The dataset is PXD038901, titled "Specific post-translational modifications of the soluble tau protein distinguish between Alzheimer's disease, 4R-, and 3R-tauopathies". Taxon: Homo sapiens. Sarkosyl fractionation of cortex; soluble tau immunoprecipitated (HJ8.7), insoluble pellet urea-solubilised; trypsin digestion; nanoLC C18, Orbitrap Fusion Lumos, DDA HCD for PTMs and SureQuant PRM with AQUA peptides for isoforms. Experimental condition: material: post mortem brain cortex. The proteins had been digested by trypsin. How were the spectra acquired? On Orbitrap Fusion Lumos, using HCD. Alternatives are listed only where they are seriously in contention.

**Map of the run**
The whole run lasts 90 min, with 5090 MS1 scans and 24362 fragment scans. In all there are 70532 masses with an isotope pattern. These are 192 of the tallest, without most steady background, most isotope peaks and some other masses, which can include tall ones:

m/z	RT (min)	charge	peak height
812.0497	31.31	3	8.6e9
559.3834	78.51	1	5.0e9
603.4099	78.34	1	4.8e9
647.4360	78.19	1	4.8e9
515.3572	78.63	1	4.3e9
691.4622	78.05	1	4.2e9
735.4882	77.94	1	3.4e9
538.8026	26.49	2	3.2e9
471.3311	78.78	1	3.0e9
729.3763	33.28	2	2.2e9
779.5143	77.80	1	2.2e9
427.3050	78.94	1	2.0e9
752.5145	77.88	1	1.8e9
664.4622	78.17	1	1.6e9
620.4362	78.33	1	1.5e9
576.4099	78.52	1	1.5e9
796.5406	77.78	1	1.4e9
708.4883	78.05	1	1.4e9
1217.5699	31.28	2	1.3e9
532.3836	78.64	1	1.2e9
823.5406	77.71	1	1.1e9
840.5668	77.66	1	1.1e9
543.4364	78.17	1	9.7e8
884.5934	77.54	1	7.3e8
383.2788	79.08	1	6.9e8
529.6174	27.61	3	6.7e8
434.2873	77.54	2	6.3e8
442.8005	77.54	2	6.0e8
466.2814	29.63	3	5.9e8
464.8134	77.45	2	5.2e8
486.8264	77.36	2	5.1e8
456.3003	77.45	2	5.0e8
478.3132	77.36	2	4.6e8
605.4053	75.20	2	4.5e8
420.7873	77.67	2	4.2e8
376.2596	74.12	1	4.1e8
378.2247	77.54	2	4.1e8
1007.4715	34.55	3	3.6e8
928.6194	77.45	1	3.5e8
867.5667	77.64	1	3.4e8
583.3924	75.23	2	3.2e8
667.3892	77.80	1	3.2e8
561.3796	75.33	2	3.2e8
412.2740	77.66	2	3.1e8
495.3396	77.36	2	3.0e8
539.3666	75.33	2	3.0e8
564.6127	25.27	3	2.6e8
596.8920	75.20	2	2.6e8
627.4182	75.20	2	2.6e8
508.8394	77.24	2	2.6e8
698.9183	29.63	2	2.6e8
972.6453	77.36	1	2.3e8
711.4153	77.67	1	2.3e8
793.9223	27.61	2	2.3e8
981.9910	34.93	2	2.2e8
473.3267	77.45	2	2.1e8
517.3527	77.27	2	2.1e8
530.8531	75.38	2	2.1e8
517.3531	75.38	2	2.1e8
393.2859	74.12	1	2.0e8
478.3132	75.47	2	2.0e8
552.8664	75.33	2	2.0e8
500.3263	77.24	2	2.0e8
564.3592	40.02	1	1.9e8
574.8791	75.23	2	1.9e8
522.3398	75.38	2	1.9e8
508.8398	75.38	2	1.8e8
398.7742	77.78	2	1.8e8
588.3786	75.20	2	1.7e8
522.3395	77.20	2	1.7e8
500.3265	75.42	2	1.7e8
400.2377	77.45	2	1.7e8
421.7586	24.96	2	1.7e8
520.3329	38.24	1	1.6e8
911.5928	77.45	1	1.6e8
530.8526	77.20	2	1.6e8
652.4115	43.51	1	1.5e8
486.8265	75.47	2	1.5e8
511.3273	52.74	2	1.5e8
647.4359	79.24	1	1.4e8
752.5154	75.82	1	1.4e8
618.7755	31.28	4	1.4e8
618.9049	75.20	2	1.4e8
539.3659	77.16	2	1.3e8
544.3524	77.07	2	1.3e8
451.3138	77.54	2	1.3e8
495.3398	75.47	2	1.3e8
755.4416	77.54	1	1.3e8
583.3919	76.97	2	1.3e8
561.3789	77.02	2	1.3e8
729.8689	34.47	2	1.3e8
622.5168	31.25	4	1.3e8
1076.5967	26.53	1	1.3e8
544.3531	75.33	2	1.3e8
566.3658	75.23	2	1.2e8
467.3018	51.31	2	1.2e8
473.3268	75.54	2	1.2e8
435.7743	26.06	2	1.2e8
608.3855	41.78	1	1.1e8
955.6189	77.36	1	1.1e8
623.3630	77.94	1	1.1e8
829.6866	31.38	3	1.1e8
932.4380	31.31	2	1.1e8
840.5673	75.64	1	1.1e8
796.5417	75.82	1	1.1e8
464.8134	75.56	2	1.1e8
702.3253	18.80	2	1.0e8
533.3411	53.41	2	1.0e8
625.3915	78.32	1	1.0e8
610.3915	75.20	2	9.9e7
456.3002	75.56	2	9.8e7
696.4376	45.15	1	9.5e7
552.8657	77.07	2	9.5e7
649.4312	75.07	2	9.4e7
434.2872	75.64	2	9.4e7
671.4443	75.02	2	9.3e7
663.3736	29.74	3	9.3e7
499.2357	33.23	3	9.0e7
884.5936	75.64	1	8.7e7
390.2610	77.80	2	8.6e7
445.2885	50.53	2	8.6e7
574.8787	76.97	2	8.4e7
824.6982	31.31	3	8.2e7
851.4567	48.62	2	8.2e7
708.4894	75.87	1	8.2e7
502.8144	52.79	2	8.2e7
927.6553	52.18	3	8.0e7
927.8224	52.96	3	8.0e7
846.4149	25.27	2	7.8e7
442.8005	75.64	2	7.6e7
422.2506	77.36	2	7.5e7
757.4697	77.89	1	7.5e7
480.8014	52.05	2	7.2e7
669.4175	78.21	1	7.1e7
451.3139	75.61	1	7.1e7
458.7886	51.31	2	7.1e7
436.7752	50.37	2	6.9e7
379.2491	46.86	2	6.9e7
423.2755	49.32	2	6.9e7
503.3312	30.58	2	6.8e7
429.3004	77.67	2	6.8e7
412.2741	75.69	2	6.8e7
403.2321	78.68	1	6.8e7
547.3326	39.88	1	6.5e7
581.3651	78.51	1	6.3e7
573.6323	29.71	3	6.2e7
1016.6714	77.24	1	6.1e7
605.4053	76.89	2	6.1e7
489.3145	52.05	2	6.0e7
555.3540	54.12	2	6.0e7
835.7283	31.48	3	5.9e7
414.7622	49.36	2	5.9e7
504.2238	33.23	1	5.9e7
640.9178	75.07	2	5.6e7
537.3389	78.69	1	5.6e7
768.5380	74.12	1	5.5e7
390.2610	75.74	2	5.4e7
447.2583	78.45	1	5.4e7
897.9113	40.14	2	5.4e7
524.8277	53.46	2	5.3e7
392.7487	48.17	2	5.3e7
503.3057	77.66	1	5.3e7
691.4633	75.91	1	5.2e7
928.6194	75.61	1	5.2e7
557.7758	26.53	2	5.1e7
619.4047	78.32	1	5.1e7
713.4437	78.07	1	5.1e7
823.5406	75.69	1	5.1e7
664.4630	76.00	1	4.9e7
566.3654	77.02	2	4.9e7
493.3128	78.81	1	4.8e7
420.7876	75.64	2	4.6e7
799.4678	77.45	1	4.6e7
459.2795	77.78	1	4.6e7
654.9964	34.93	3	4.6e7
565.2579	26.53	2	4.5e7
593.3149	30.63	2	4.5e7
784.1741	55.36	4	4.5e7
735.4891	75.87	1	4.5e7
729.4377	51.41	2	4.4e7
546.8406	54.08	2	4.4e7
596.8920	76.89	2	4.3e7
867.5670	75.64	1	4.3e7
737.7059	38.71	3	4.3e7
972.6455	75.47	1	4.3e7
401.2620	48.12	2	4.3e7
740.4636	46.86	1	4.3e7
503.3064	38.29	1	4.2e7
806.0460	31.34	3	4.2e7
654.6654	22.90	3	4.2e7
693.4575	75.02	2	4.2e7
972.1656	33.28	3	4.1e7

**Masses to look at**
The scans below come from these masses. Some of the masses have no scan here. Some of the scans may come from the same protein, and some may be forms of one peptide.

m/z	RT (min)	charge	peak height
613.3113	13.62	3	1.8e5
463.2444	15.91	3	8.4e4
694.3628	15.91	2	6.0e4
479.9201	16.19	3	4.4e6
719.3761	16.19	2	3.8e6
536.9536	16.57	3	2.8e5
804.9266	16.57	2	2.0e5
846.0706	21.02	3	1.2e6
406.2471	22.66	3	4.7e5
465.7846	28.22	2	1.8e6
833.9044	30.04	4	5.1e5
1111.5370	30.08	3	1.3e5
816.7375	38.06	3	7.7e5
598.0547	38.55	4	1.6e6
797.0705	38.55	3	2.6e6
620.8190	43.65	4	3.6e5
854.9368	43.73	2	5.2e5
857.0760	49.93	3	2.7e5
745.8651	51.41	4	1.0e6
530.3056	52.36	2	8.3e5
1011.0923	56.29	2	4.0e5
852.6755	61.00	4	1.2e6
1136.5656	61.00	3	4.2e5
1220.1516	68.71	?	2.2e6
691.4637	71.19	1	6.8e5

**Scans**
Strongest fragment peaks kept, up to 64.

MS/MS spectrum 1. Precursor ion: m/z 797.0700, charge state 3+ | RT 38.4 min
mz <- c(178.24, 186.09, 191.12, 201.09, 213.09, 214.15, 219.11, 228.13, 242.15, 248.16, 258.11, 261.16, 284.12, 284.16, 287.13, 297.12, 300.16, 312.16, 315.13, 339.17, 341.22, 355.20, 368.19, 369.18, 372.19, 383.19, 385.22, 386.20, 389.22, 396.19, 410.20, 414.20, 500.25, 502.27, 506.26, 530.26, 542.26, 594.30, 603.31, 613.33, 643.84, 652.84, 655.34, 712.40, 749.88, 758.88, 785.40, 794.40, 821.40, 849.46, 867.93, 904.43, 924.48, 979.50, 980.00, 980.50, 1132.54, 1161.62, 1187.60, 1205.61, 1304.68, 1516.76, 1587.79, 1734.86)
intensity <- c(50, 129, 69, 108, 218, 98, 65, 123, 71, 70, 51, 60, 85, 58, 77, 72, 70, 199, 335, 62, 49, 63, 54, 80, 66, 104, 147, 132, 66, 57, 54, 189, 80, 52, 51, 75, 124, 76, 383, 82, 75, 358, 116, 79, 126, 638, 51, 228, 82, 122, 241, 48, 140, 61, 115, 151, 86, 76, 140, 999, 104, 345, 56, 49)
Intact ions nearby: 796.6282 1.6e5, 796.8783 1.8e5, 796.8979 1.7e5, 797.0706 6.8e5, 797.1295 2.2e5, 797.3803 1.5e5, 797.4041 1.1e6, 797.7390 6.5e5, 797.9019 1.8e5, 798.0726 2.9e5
Possible sequences:
  GGAEVQIFAPDVPQMHVIDHTK [0.99]
Peak assignments:
  248.16 y_2
  385.22 y_3
  500.25 y_4
  613.33 y_5
  712.40 y_6
  849.46 y_7
  980.50 y_8
  1205.61 y_10
  603.31 y_10^2
  1304.68 y_11
  652.84 y_11^2
  1516.76 y_13
  758.88 y_13^2
  1587.79 y_14
  794.40 y_14^2
  1734.86 y_15
  867.93 y_15^2
  924.48 y_16^2
  186.09 b_3
  315.13 b_4
  414.20 b_5
  542.26 b_6
  655.34 b_7
  368.19 y_3-NH3
  1187.60 y_10-H2O
  594.30 y_10-H2O^2
  643.84 y_11-H2O^2
  749.88 y_13-H2O^2
  979.50 y_17-H2O^2
  980.00 y_17-NH3^2
  297.12 b_4-H2O
  396.19 b_5-H2O
  287.13 a_4
  386.20 a_5
  191.12 internal-FA-CO
  201.09 internal-AE
  213.09 internal-PD
  214.15 internal-QI-CO
  219.11 internal-FA
  228.13 internal-VQ
  242.15 internal-QI
  258.11 internal-GAE
  261.16 internal-IF
  284.12 internal-APD
  300.16 internal-AEV
  312.16 internal-PDV
  341.22 internal-VQI
  383.19 internal-APDV
  389.22 internal-QIF

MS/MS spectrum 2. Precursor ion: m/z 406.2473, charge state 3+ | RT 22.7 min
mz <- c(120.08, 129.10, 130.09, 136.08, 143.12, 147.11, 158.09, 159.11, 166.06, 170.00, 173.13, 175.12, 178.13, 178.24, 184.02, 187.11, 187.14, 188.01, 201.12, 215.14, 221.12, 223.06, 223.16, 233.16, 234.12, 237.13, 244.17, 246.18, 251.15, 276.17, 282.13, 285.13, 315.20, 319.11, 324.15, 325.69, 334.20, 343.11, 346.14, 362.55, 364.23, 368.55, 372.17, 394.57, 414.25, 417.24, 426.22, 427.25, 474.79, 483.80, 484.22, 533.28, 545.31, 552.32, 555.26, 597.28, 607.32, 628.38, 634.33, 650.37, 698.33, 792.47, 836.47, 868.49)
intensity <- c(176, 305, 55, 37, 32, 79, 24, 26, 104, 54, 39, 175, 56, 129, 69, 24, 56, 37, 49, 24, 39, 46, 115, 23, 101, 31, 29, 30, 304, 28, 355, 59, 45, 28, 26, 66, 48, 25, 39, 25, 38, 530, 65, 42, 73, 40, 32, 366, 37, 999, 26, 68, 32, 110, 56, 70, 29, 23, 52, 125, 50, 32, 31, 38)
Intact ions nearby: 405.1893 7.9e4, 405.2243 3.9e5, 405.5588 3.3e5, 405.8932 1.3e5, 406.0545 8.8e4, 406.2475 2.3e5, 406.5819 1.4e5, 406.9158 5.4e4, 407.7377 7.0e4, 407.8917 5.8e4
Possible sequences:
  LHLSVPRPAAR [0.99]
Peak assignments:
  175.12 y_1
  414.25 y_4
  334.20 y_6^2
  427.25 y_8^2
  483.80 y_9^2
  552.32 y_10^2
  368.55 y_10^3
  251.15 b_2
  364.23 b_3
  158.09 y_1-NH3
  650.37 y_6-NH3
  325.69 y_6-NH3^2
  836.47 y_8-NH3
  474.79 y_9-H2O^2
  223.16 a_2
  159.11 internal-SV-CO
  173.13 internal-LS-CO
  187.11 internal-SV
  201.12 internal-LS

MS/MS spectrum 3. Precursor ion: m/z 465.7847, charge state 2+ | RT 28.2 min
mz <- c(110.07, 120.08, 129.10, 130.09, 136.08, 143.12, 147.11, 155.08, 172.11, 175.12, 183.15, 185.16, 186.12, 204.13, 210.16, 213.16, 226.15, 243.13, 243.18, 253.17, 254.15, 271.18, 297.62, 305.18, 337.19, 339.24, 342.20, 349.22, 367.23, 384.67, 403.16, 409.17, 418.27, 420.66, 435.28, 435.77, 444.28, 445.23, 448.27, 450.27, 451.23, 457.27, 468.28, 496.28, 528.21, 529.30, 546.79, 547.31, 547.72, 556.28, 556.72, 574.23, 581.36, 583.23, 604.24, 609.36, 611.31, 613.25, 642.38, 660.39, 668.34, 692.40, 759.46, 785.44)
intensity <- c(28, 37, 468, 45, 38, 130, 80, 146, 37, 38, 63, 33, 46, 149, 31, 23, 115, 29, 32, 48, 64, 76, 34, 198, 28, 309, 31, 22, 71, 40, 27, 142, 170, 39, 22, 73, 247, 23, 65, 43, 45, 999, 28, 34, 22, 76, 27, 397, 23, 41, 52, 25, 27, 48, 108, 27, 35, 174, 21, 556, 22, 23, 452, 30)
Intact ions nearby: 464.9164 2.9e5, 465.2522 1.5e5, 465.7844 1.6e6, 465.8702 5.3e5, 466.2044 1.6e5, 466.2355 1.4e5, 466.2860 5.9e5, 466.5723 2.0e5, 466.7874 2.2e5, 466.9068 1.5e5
Possible sequences:
  (+43.01)-KVLELTGK [0.90]
Peak assignments:
  147.11 y_1
  204.13 y_2
  305.18 y_3
  418.27 y_4
  547.31 y_5
  660.39 y_6
  759.46 y_7
  172.11 b_1
  271.18 b_2
  129.10 y_1-H2O
  130.09 y_1-NH3
  186.12 y_2-H2O
  529.30 y_5-H2O
  642.38 y_6-H2O
  253.17 b_2-H2O
  254.15 b_2-NH3
  367.23 b_3-NH3
  496.28 b_4-NH3
  609.36 b_5-NH3
  243.18 a_2
  457.27 precursor-NH3^2
  185.16 internal-VL-CO
  213.16 internal-VL
  243.13 internal-LE
  342.20 internal-VLE

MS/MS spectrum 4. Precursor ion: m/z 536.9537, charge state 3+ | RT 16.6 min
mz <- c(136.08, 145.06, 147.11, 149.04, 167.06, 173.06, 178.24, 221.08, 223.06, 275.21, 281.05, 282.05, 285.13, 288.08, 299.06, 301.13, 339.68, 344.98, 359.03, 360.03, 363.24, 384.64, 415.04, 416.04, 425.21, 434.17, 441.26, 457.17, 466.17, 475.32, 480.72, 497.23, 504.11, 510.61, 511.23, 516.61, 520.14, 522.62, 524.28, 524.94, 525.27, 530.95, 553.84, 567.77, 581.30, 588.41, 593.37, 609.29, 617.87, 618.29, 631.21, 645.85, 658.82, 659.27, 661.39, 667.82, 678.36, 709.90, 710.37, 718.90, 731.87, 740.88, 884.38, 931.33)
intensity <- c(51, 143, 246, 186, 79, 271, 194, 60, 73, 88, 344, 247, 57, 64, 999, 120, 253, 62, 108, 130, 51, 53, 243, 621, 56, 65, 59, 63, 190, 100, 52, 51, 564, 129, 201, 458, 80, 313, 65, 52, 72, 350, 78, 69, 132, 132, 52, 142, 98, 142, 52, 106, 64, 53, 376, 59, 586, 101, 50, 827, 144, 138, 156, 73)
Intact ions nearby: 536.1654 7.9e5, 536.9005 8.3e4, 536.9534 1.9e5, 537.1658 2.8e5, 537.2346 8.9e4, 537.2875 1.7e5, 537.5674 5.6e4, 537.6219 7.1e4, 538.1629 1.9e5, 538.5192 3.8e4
Possible sequences:
  (+43.01)-EDSQRPGAHLTVKK [0.85]
Peak assignments:
  147.11 y_1
  275.21 y_2
  475.32 y_4
  588.41 y_5
  363.24 y_6^2
  553.84 y_10^2
  617.87 y_11^2
  661.39 y_12^2
  441.26 y_12^3
  718.90 y_13^2
  173.06 b_1
  288.08 b_2
  659.27 b_5
  884.38 b_8
  511.23 b_9^2
  567.77 b_10^2
  618.29 b_11^2
  667.82 b_12^2
  731.87 b_13^2
  709.90 y_13-H2O^2
  609.29 b_11-H2O^2
  658.82 b_12-H2O^2
  145.06 a_1
  530.95 precursor-H2O^3

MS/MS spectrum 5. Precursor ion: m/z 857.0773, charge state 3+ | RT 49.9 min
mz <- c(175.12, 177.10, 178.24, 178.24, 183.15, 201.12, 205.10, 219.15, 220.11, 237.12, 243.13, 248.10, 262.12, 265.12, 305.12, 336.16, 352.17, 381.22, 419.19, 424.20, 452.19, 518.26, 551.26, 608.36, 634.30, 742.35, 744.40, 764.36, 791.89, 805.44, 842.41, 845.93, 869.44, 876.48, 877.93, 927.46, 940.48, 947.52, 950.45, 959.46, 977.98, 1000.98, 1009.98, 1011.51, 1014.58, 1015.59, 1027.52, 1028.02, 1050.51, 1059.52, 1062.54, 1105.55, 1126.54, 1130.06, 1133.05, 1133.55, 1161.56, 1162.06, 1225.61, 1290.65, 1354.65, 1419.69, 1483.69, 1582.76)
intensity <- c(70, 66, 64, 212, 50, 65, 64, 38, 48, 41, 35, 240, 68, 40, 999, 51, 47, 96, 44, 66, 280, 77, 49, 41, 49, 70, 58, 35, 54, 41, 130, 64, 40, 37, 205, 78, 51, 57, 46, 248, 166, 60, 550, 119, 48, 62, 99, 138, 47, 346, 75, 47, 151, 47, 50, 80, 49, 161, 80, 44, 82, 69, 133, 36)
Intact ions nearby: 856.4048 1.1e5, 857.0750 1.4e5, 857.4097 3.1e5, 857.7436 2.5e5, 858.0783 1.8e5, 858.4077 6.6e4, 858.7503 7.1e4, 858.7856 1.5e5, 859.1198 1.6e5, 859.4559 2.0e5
Possible sequences:
  (+43.01)-GFGFVTYATVEEVDAAM(+15.99)NARPHK [0.90]
Peak assignments:
  381.22 y_3
  608.36 y_5
  869.44 y_7
  940.48 y_8
  1011.51 y_9
  1126.54 y_10
  1225.61 y_11
  1354.65 y_12
  1483.69 y_13
  742.35 y_13^2
  1582.76 y_14
  791.89 y_14^2
  842.41 y_15^2
  877.93 y_16^2
  959.46 y_17^2
  1009.98 y_18^2
  1059.52 y_19^2
  1133.05 y_20^2
  1161.56 y_21^2
  248.10 b_2
  305.12 b_3
  452.19 b_4
  551.26 b_5
  805.44 y_7-CH4SO
  876.48 y_8-CH4SO
  947.52 y_9-CH4SO
  1062.54 y_10-CH4SO
  1290.65 y_12-CH4SO
  1419.69 y_13-CH4SO
  845.93 y_16-CH4SO^2
  927.46 y_17-CH4SO^2
  950.45 y_17-H2O^2
  977.98 y_18-CH4SO^2
  1000.98 y_18-H2O^2
  1027.52 y_19-CH4SO^2
  1050.51 y_19-H2O^2
  634.30 b_6-H2O
  220.11 a_2
  424.20 a_4
  177.10 internal-FG-CO
  201.12 internal-VT
  205.10 internal-FG
  237.12 internal-TY-CO
  265.12 internal-TY
  336.16 internal-TYA
  352.17 internal-FGF
  1028.02 y_19-CH4SO^2 13C
  1133.55 y_20^2 13C

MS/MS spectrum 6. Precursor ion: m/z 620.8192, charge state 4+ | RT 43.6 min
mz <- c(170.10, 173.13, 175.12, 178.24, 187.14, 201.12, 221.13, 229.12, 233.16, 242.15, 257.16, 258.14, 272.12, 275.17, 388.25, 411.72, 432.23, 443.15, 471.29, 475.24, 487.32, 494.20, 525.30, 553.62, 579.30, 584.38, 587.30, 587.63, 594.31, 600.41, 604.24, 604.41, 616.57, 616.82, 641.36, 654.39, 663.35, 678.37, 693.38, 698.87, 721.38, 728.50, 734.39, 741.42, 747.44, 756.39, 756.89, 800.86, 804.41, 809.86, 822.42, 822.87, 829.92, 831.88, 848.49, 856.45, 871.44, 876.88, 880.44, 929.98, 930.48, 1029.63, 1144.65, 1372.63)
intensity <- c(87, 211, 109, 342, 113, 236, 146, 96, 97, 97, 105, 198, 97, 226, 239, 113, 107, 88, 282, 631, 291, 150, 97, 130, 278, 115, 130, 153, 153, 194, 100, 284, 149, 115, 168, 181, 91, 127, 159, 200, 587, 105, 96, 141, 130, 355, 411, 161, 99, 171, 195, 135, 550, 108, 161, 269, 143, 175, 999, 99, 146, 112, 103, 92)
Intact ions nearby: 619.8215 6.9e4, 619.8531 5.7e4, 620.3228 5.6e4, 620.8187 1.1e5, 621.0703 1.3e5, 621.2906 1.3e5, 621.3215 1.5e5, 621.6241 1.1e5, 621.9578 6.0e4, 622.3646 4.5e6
Possible sequences:
  (+43.01)-RGFAFVTFDDHDSVDKIVIQK [0.50]
Peak assignments:
  275.17 y_2
  388.25 y_3
  487.32 y_4
  600.41 y_5
  728.50 y_6
  1029.63 y_9
  1144.65 y_10
  641.36 y_11^2
  698.87 y_12^2
  756.39 y_13^2
  829.92 y_14^2
  553.62 y_14^3
  880.44 y_15^2
  587.30 y_15^3
  929.98 y_16^2
  475.24 b_4
  721.38 b_6
  822.42 b_7
  411.72 b_7^2
  876.88 b_15^2
  257.16 y_2-H2O
  258.14 y_2-NH3
  871.44 y_15-H2O^2
  229.12 b_4-H2O^2
  804.41 b_7-H2O
  693.38 a_6
  616.57 precursor-NH3^4
  173.13 internal-VT-CO
  201.12 internal-VT
  242.15 internal-IQ
  587.63 y_15^3 13C
  616.82 precursor-NH3^4 13C
  756.89 y_13^2 13C
  930.48 y_16^2 13C

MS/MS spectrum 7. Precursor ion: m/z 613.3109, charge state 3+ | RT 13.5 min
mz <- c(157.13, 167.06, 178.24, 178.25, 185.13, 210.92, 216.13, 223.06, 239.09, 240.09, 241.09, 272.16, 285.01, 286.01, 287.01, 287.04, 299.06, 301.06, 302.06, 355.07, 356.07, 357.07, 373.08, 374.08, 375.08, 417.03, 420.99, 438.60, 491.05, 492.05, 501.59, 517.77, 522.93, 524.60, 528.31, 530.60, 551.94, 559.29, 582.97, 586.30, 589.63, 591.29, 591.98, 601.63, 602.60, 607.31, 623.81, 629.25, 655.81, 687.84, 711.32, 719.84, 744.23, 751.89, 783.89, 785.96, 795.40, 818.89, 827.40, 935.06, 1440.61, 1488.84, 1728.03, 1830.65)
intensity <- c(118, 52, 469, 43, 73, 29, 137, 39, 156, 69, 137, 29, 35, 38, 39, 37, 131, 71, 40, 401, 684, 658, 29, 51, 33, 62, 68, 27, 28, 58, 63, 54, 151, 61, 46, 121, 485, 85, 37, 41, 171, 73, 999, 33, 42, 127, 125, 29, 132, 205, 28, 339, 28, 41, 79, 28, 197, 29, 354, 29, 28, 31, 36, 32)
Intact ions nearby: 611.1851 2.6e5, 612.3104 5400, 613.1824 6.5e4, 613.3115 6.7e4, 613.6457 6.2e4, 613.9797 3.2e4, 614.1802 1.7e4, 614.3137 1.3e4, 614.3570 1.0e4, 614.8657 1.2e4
Possible sequences: none found

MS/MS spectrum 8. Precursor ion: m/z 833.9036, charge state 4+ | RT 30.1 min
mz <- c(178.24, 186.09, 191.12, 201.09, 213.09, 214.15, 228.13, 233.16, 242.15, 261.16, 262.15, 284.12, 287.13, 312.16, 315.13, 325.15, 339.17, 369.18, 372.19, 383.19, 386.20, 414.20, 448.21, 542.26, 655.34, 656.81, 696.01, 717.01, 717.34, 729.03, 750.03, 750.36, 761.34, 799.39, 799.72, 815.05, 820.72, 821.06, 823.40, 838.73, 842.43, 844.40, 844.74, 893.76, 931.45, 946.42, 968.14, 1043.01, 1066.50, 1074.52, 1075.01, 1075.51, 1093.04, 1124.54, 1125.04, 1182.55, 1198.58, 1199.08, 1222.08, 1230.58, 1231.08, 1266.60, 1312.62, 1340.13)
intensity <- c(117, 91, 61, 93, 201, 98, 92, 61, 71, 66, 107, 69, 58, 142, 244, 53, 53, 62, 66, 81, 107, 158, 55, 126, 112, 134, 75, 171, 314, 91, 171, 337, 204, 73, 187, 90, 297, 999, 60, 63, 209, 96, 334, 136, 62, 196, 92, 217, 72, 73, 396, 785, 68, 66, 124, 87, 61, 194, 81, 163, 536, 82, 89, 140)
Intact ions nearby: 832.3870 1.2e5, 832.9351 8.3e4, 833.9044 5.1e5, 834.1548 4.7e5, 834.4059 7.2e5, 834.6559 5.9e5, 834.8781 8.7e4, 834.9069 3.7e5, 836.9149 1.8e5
Relative to scan 1, the neutral mass is about 943.40 Da heavier. Shared peaks include scan 1's b_3, b_4, b_5, b_6 and b_7. Moved by the same mass, divided by the ion's charge: that scan's y_10^2 to 1075.01 (y_19^2 here), y_11^2 to 1124.54 (y_20^2 here), y_13^2 to 1230.58 (y_22^2 here).
Possible sequences:
  GGAEVQIFAPDVPQM(+15.99)HVIDHTKGQPSEGESR [0.99]
Peak assignments:
  262.15 y_2
  448.21 y_4
  761.34 y_7
  946.42 y_9
  1074.52 y_10
  1312.62 y_12
  656.81 y_12^2
  1075.01 y_19^2
  717.01 y_19^3
  1124.54 y_20^2
  750.03 y_20^3
  1230.58 y_22^2
  820.72 y_22^3
  844.40 y_23^3
  186.09 b_3
  315.13 b_4
  414.20 b_5
  542.26 b_6
  655.34 b_7
  1043.01 y_19-CH4SO^2
  1066.50 y_19-NH3^2
  1198.58 y_22-CH4SO^2
  1222.08 y_22-NH3^2
  287.13 a_4
  386.20 a_5
  284.12 internal-APD
  312.16 internal-PDV
  383.19 internal-APDV
  717.34 y_19^3 13C
  750.36 y_20^3 13C
  1075.51 y_19^2 13C
  1125.04 y_20^2 13C

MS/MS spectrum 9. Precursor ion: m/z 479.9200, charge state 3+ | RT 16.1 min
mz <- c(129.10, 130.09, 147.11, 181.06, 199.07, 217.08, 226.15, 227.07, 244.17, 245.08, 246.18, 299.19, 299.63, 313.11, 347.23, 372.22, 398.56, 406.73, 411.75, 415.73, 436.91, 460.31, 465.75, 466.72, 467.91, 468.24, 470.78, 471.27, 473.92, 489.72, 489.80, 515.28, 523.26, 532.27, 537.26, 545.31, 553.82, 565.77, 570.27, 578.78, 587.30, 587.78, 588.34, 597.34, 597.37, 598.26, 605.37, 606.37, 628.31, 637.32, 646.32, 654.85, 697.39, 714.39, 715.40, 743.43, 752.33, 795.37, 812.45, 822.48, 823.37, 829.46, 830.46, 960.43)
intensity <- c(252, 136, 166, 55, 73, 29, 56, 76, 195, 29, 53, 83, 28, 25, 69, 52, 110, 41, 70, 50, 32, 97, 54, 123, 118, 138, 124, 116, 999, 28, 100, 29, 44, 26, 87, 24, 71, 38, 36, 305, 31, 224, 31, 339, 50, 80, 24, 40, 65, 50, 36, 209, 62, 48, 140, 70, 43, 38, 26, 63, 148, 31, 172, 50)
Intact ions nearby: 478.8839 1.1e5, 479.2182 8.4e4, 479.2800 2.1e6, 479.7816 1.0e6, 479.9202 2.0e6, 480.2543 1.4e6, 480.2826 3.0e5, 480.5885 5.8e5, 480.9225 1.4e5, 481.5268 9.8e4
Possible sequences:
  EDSQRPGAHLTVK [0.99]
Peak assignments:
  147.11 y_1
  246.18 y_2
  347.23 y_3
  460.31 y_4
  597.37 y_5
  299.19 y_5^2
  822.48 y_8
  411.75 y_8^2
  489.80 y_9^2
  553.82 y_10^2
  597.34 y_11^2
  398.56 y_11^3
  654.85 y_12^2
  436.91 y_12^3
  245.08 b_2
  489.72 b_9^2
  646.32 b_12^2
  129.10 y_1-H2O
  130.09 y_1-NH3
  545.31 y_10-NH3^2
  588.34 y_11-H2O^2
  227.07 b_2-H2O
  598.26 b_5-H2O
  299.63 b_5-H2O^2
  752.33 b_7-H2O
  823.37 b_8-H2O
  960.43 b_9-H2O
  537.26 b_10-H2O^2
  587.78 b_11-H2O^2
  637.32 b_12-H2O^2
  217.08 a_2
  473.92 precursor-H2O^3

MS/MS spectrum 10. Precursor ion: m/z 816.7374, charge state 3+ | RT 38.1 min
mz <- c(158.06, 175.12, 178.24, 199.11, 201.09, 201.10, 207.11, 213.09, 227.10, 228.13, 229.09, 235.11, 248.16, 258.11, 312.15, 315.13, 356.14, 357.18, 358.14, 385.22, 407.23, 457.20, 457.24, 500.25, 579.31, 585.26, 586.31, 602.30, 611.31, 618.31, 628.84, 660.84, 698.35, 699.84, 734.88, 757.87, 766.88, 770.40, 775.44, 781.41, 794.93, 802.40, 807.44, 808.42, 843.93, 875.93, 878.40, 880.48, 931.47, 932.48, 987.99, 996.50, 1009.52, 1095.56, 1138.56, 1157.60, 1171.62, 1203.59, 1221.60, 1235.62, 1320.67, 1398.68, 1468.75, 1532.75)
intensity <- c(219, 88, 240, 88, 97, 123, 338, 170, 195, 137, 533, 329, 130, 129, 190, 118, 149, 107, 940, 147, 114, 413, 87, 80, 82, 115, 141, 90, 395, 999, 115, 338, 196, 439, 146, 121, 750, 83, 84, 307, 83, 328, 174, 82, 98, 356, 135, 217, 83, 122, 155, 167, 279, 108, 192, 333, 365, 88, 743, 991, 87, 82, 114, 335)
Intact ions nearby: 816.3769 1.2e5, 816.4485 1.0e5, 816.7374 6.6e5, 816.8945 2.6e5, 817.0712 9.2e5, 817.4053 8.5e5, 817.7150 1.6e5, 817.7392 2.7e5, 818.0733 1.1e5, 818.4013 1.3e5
Against scan 1, this peptide measures about 59.00 Da heavier. Shared peaks include scan 1's y_2, y_3 and y_4.
Possible sequences:
  (+43.01)-GGAEVQIFAPDVPQM(+15.99)HVIDHTK [0.75]
  (+43.01)-GGAEVQIFAPDVP(+15.99)QMHVIDHTK [0.10]
Localization is not certain.
Peak assignments (best match):
  248.16 y_2
  385.22 y_3
  500.25 y_4
  996.50 y_8
  1221.60 y_10
  611.31 y_10^2
  1320.67 y_11
  660.84 y_11^2
  1532.75 y_13
  766.88 y_13^2
  802.40 y_14^2
  875.93 y_15^2
  932.48 y_16^2
  158.06 b_2
  229.09 b_3
  358.14 b_4
  457.20 b_5
  585.26 b_6
  698.35 b_7
  1157.60 y_10-CH4SO
  1203.59 y_10-H2O
  579.31 y_10-CH4SO^2
  602.30 y_10-H2O^2
  628.84 y_11-CH4SO^2
  1468.75 y_13-CH4SO
  734.88 y_13-CH4SO^2
  757.87 y_13-H2O^2
  770.40 y_14-CH4SO^2
  843.93 y_15-CH4SO^2
  987.99 y_17-NH3^2
  201.10 a_3
  201.09 internal-AE
  213.09 internal-PD
  228.13 internal-VQ
  258.11 internal-GAE
  312.15 internal-PDV
  357.18 internal-EVQ

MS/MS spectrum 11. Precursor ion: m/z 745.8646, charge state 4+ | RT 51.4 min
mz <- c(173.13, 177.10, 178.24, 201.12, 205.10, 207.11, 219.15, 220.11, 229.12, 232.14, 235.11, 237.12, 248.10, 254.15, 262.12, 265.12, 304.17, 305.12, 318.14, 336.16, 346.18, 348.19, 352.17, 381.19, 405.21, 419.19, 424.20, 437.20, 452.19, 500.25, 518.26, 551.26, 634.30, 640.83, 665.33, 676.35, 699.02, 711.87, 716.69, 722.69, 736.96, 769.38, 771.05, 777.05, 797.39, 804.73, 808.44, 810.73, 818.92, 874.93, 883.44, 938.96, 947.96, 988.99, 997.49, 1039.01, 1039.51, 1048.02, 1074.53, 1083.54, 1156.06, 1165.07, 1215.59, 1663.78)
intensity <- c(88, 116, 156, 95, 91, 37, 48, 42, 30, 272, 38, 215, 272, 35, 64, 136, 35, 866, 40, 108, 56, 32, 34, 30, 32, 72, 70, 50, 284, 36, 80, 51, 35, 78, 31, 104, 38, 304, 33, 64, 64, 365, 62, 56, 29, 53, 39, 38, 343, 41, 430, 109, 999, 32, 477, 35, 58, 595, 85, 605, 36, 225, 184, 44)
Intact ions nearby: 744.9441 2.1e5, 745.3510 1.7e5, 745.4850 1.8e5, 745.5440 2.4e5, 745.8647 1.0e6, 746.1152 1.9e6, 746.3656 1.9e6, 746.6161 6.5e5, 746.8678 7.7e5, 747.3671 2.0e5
Compared with scan 5, this peptide measures about 411.22 Da heavier. Recurring here: scan 5's b_2, b_3, b_4 and b_5. Shifted by that mass, divided by the ion's charge: scan 5's y_13^2 to 947.96 (y_17^2 here), y_14^2 to 997.49 (y_18^2 here), y_15^2 to 1048.02 (y_19^2 here), y_16^2 to 1083.54 (y_20^2 here), y_17^2 to 1165.07 (y_21^2 here).
Possible sequences:
  (+43.01)-GFGFVTYATVEEVDAAMNARPHKVDGR [0.85]
Peak assignments:
  232.14 y_2
  808.44 y_7
  640.83 y_11^2
  676.35 y_12^2
  711.87 y_13^2
  769.38 y_14^2
  818.92 y_15^2
  883.44 y_16^2
  947.96 y_17^2
  997.49 y_18^2
  665.33 y_18^3
  1048.02 y_19^2
  699.02 y_19^3
  1083.54 y_20^2
  722.69 y_20^3
  1165.07 y_21^2
  777.05 y_21^3
  1215.59 y_22^2
  810.73 y_22^3
  248.10 b_2
  305.12 b_3
  452.19 b_4
  551.26 b_5
  874.93 y_16-NH3^2
  938.96 y_17-H2O^2
  988.99 y_18-NH3^2
  1039.01 y_19-H2O^2
  1039.51 y_19-NH3^2
  1074.53 y_20-H2O^2
  1156.06 y_21-H2O^2
  634.30 b_6-H2O
  220.11 a_2
  424.20 a_4
  173.13 internal-VT-CO
  177.10 internal-FG-CO
  201.12 internal-VT
  205.10 internal-FG
  207.11 internal-YA-CO
  229.12 internal-VE
  235.11 internal-YA
  237.12 internal-TY-CO
  265.12 internal-TY
  304.17 internal-GFV
  318.14 internal-TYA-H2O
  336.16 internal-TYA
  348.19 internal-FVT
  352.17 internal-FGF
  405.21 internal-GFVT
  437.20 internal-TYAT

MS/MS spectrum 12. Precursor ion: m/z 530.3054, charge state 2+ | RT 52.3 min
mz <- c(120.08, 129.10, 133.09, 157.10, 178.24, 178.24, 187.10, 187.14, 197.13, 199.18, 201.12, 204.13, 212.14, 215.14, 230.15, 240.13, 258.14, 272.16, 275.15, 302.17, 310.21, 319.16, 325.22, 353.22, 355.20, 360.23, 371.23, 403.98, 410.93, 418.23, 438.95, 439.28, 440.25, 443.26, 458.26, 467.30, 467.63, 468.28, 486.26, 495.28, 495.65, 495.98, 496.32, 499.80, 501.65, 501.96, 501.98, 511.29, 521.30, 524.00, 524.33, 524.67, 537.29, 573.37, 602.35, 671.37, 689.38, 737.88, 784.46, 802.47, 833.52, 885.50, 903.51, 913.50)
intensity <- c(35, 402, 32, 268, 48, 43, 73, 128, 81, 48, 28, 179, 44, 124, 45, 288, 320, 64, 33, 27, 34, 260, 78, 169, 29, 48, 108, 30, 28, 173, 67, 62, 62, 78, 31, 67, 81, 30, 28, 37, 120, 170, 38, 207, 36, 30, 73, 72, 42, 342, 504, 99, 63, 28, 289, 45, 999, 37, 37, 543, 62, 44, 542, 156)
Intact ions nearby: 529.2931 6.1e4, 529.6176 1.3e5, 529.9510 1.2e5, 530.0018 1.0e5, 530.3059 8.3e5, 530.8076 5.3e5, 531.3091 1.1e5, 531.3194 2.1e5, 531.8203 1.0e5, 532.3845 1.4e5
Possible sequences:
  (+43.01)-LTLSALVDGK [0.85]
Peak assignments:
  204.13 y_2
  319.16 y_3
  418.23 y_4
  602.35 y_6
  689.38 y_7
  802.47 y_8
  903.51 y_9
  157.10 b_1
  258.14 b_2
  371.23 b_3
  458.26 b_4
  913.50 b_9
  671.37 y_7-H2O
  784.46 y_8-H2O
  885.50 y_9-H2O
  443.26 y_9-H2O^2
  240.13 b_2-H2O
  353.22 b_3-H2O
  440.25 b_4-H2O
  511.29 b_5-H2O
  129.10 a_1
  230.15 a_2
  521.30 precursor-H2O^2
  187.14 internal-TL-CO
  197.13 internal-TL-H2O
  201.12 internal-LS
  215.14 internal-TL
  272.16 internal-LSA
  302.17 internal-TLS

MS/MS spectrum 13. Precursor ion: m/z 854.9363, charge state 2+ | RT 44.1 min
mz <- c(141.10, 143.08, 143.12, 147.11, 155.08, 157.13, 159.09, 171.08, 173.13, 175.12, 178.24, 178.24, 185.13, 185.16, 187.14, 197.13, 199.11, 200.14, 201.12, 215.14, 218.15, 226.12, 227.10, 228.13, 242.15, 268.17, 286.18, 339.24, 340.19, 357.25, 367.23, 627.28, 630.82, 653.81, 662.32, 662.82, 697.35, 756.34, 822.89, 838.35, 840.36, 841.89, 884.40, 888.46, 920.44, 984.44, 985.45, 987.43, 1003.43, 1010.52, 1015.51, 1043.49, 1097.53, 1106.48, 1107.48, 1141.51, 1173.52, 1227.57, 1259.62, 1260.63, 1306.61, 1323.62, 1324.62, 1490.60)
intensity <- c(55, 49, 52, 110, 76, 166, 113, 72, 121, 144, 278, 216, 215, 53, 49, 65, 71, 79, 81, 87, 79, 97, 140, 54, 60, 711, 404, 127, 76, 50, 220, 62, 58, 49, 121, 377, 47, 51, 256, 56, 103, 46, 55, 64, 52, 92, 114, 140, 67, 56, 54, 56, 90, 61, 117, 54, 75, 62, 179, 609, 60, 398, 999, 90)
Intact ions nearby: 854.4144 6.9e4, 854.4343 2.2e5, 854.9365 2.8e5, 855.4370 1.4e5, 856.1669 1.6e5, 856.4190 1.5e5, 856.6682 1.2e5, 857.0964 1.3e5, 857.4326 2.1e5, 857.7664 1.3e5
Possible sequences:
  TALVPPSADYSTPPHR [0.90]
Peak assignments:
  175.12 y_1
  1043.49 y_9
  1227.57 y_11
  1324.62 y_12
  662.82 y_12^2
  286.18 b_3
  1015.51 b_10
  1306.61 y_12-H2O
  653.81 y_12-H2O^2
  155.08 b_2-H2O
  268.17 b_3-H2O
  367.23 b_4-H2O
Looks chimeric with: ALTVPELTQQM(+15.99)FDAK/2 at m/z 854.43, with y_1 147.11, b_2 185.13, y_2 218.15, y_5 627.28, y_8 984.44, y_9 1097.53, y_11 1323.62

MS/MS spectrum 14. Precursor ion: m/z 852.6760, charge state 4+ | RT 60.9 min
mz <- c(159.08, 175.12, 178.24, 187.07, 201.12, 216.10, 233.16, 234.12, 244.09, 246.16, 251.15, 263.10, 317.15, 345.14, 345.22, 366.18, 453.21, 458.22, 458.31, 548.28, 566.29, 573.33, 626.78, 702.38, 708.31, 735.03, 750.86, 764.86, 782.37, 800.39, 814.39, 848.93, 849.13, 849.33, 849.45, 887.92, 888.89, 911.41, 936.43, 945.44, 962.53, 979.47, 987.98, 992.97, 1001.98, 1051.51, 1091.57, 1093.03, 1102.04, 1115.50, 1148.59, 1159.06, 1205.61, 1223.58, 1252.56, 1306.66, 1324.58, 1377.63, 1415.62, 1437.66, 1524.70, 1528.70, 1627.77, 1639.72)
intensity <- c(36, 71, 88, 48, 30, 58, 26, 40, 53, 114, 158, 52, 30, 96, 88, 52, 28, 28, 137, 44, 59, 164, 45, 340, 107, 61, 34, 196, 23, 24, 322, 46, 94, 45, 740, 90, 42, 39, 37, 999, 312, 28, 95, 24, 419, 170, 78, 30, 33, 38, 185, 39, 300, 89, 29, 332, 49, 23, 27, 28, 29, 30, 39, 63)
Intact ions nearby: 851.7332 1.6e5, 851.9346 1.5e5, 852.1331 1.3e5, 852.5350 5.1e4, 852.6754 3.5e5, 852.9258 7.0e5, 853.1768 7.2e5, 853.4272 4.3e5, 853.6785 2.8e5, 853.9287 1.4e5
Possible sequences:
  LHDSISEEGFHYLVFDLVTGGELFEDIVAR [0.99]
Peak assignments:
  175.12 y_1
  246.16 y_2
  345.22 y_3
  458.31 y_4
  573.33 y_5
  702.38 y_6
  849.45 y_7
  962.53 y_8
  1091.57 y_9
  1148.59 y_10
  1205.61 y_11
  1306.66 y_12
  251.15 b_2
  366.18 b_3
  453.21 b_4
  566.29 b_5
  782.37 b_7
  911.41 b_8
  1115.50 b_10
  1252.56 b_11
  626.78 b_11^2
  1415.62 b_12
  708.31 b_12^2
  1528.70 b_13
  764.86 b_13^2
  1627.77 b_14
  814.39 b_14^2
  887.92 b_15^2
  945.44 b_16^2
  1001.98 b_17^2
  1051.51 b_18^2
  1102.04 b_19^2
  735.03 b_19^3
  1159.06 b_21^2
  1223.58 b_22^2
  548.28 b_5-H2O
  936.43 b_16-H2O^2
  992.97 b_17-H2O^2
  1093.03 b_19-H2O^2
  159.08 internal-TG
  187.07 internal-EG
  201.12 internal-SI
  216.10 internal-TGG
  244.09 internal-GGE
  263.10 internal-FD
  345.14 internal-TGGE

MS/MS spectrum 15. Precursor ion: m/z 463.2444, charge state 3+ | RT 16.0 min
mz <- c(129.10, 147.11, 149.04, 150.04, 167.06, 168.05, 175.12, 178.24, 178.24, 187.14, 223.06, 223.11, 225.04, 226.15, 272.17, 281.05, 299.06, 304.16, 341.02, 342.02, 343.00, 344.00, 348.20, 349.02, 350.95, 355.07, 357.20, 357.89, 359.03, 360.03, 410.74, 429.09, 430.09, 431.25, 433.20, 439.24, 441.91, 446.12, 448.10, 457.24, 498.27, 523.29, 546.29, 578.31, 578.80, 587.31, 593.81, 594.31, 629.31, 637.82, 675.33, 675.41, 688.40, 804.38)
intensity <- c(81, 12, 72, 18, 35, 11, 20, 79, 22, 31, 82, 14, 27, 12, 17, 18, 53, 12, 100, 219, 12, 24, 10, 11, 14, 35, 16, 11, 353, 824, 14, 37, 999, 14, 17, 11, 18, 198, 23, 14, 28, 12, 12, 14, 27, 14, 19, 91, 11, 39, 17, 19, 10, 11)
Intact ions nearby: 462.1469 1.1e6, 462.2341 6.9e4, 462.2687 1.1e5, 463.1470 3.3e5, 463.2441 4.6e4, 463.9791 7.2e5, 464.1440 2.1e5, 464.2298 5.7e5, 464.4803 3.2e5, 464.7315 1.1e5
Possible sequences:
  LGREKEELEER [0.90]
Peak assignments:
  175.12 y_1
  304.16 y_2
  433.20 y_3
  546.29 y_4
  675.33 y_5
  804.38 y_6
  637.82 y_10^2
  357.20 b_6^2
  629.31 y_10-NH3^2
  348.20 b_6-H2O^2
  457.24 precursor-H2O^3

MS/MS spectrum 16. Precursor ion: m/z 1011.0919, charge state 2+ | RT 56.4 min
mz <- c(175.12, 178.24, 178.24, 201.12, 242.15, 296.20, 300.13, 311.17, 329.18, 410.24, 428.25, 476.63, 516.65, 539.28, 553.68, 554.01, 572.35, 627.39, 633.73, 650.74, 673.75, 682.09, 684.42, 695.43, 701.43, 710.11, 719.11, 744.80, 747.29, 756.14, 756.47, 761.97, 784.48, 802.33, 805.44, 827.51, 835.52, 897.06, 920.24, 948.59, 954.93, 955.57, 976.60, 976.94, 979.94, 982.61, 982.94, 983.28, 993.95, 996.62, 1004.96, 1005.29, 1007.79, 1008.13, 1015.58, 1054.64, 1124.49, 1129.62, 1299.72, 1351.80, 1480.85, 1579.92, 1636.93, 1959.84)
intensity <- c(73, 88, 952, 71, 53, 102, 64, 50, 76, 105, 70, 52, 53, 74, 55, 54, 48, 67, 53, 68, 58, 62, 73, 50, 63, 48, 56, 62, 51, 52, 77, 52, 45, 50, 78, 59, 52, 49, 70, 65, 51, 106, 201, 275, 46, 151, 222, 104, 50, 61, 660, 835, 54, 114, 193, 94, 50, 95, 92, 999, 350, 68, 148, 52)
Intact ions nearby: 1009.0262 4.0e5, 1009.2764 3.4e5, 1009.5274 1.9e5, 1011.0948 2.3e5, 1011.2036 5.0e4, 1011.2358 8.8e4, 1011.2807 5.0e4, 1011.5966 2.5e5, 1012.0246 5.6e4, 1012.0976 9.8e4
Possible sequences:
  ISLAGVEPSLVQAALGQLVR [0.99]
Peak assignments:
  175.12 y_1
  572.35 y_5
  756.47 y_7
  827.51 y_8
  955.57 y_9
  1054.64 y_10
  1351.80 y_13
  1480.85 y_14
  1579.92 y_15
  1636.93 y_16
  201.12 b_2
  296.20 b_3-H2O
  242.15 internal-LAG
  329.18 internal-SLAG
  428.25 internal-SLVQ

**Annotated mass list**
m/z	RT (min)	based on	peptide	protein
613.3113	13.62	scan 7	unassigned	-
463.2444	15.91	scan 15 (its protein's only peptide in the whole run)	LGREKEELEER	FBXO41 (rests on one peptide)
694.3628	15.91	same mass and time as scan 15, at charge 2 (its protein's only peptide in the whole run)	LGREKEELEER	FBXO41 (rests on one peptide)
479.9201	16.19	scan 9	EDSQRPGAHLTVK	HNRNPA1 (or a close relative)
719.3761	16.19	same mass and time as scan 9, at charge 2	EDSQRPGAHLTVK	HNRNPA1 (or a close relative)
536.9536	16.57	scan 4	(+43.01)-EDSQRPGAHLTVKK	HNRNPA1 (or a close relative)
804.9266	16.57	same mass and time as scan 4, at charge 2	(+43.01)-EDSQRPGAHLTVKK	HNRNPA1 (or a close relative)
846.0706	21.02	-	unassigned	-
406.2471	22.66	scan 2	LHLSVPRPAAR	GATD3
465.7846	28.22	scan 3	(+43.01)-KVLELTGK	GATD3
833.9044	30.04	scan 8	GGAEVQIFAPDVPQM(+15.99)HVIDHTKGQPSEGESR	GATD3
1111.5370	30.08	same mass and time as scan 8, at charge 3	GGAEVQIFAPDVPQM(+15.99)HVIDHTKGQPSEGESR	GATD3
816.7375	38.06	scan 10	(+43.01)-GGAEVQIFAPDVPQM(+15.99)HVIDHTK (site uncertain)	GATD3
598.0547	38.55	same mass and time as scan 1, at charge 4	GGAEVQIFAPDVPQMHVIDHTK	GATD3
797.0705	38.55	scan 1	GGAEVQIFAPDVPQMHVIDHTK	GATD3
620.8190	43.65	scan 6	(+43.01)-RGFAFVTFDDHDSVDKIVIQK (only a guess)	HNRNPA1 (or a close relative), if the peptide is right
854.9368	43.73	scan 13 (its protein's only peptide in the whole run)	TALVPPSADYSTPPHR	BAHD1 (rests on one peptide)
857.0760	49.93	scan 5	(+43.01)-GFGFVTYATVEEVDAAM(+15.99)NARPHK	HNRNPA1 (or a close relative)
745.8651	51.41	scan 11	(+43.01)-GFGFVTYATVEEVDAAMNARPHKVDGR	HNRNPA1 (or a close relative)
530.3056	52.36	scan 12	(+43.01)-LTLSALVDGK	VDAC2
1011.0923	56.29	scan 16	ISLAGVEPSLVQAALGQLVR	PAPLN
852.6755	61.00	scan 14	LHDSISEEGFHYLVFDLVTGGELFEDIVAR	CAMK2B (or a close relative)
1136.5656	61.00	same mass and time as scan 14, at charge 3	LHDSISEEGFHYLVFDLVTGGELFEDIVAR	CAMK2B (or a close relative)
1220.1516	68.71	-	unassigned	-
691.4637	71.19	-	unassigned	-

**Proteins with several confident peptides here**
- Scans 1, 2, 3, 8 and 10: 4 peptides of Glutamine amidotransferase-like class 1 domain-containing protein 3, mitochondrial (GATD3, P0DPI2). These scans cover residues 34-44, 73-103 and 261-268 of its 268 residues.
- Scans 4, 5, 9 and 11: 4 peptides of Heterogeneous nuclear ribonucleoprotein A1 (HNRNPA1, P09651). These scans cover residues 56-82 and 93-106 of its 372 residues. Each could also come from a close relative. Scan 6 may belong here too.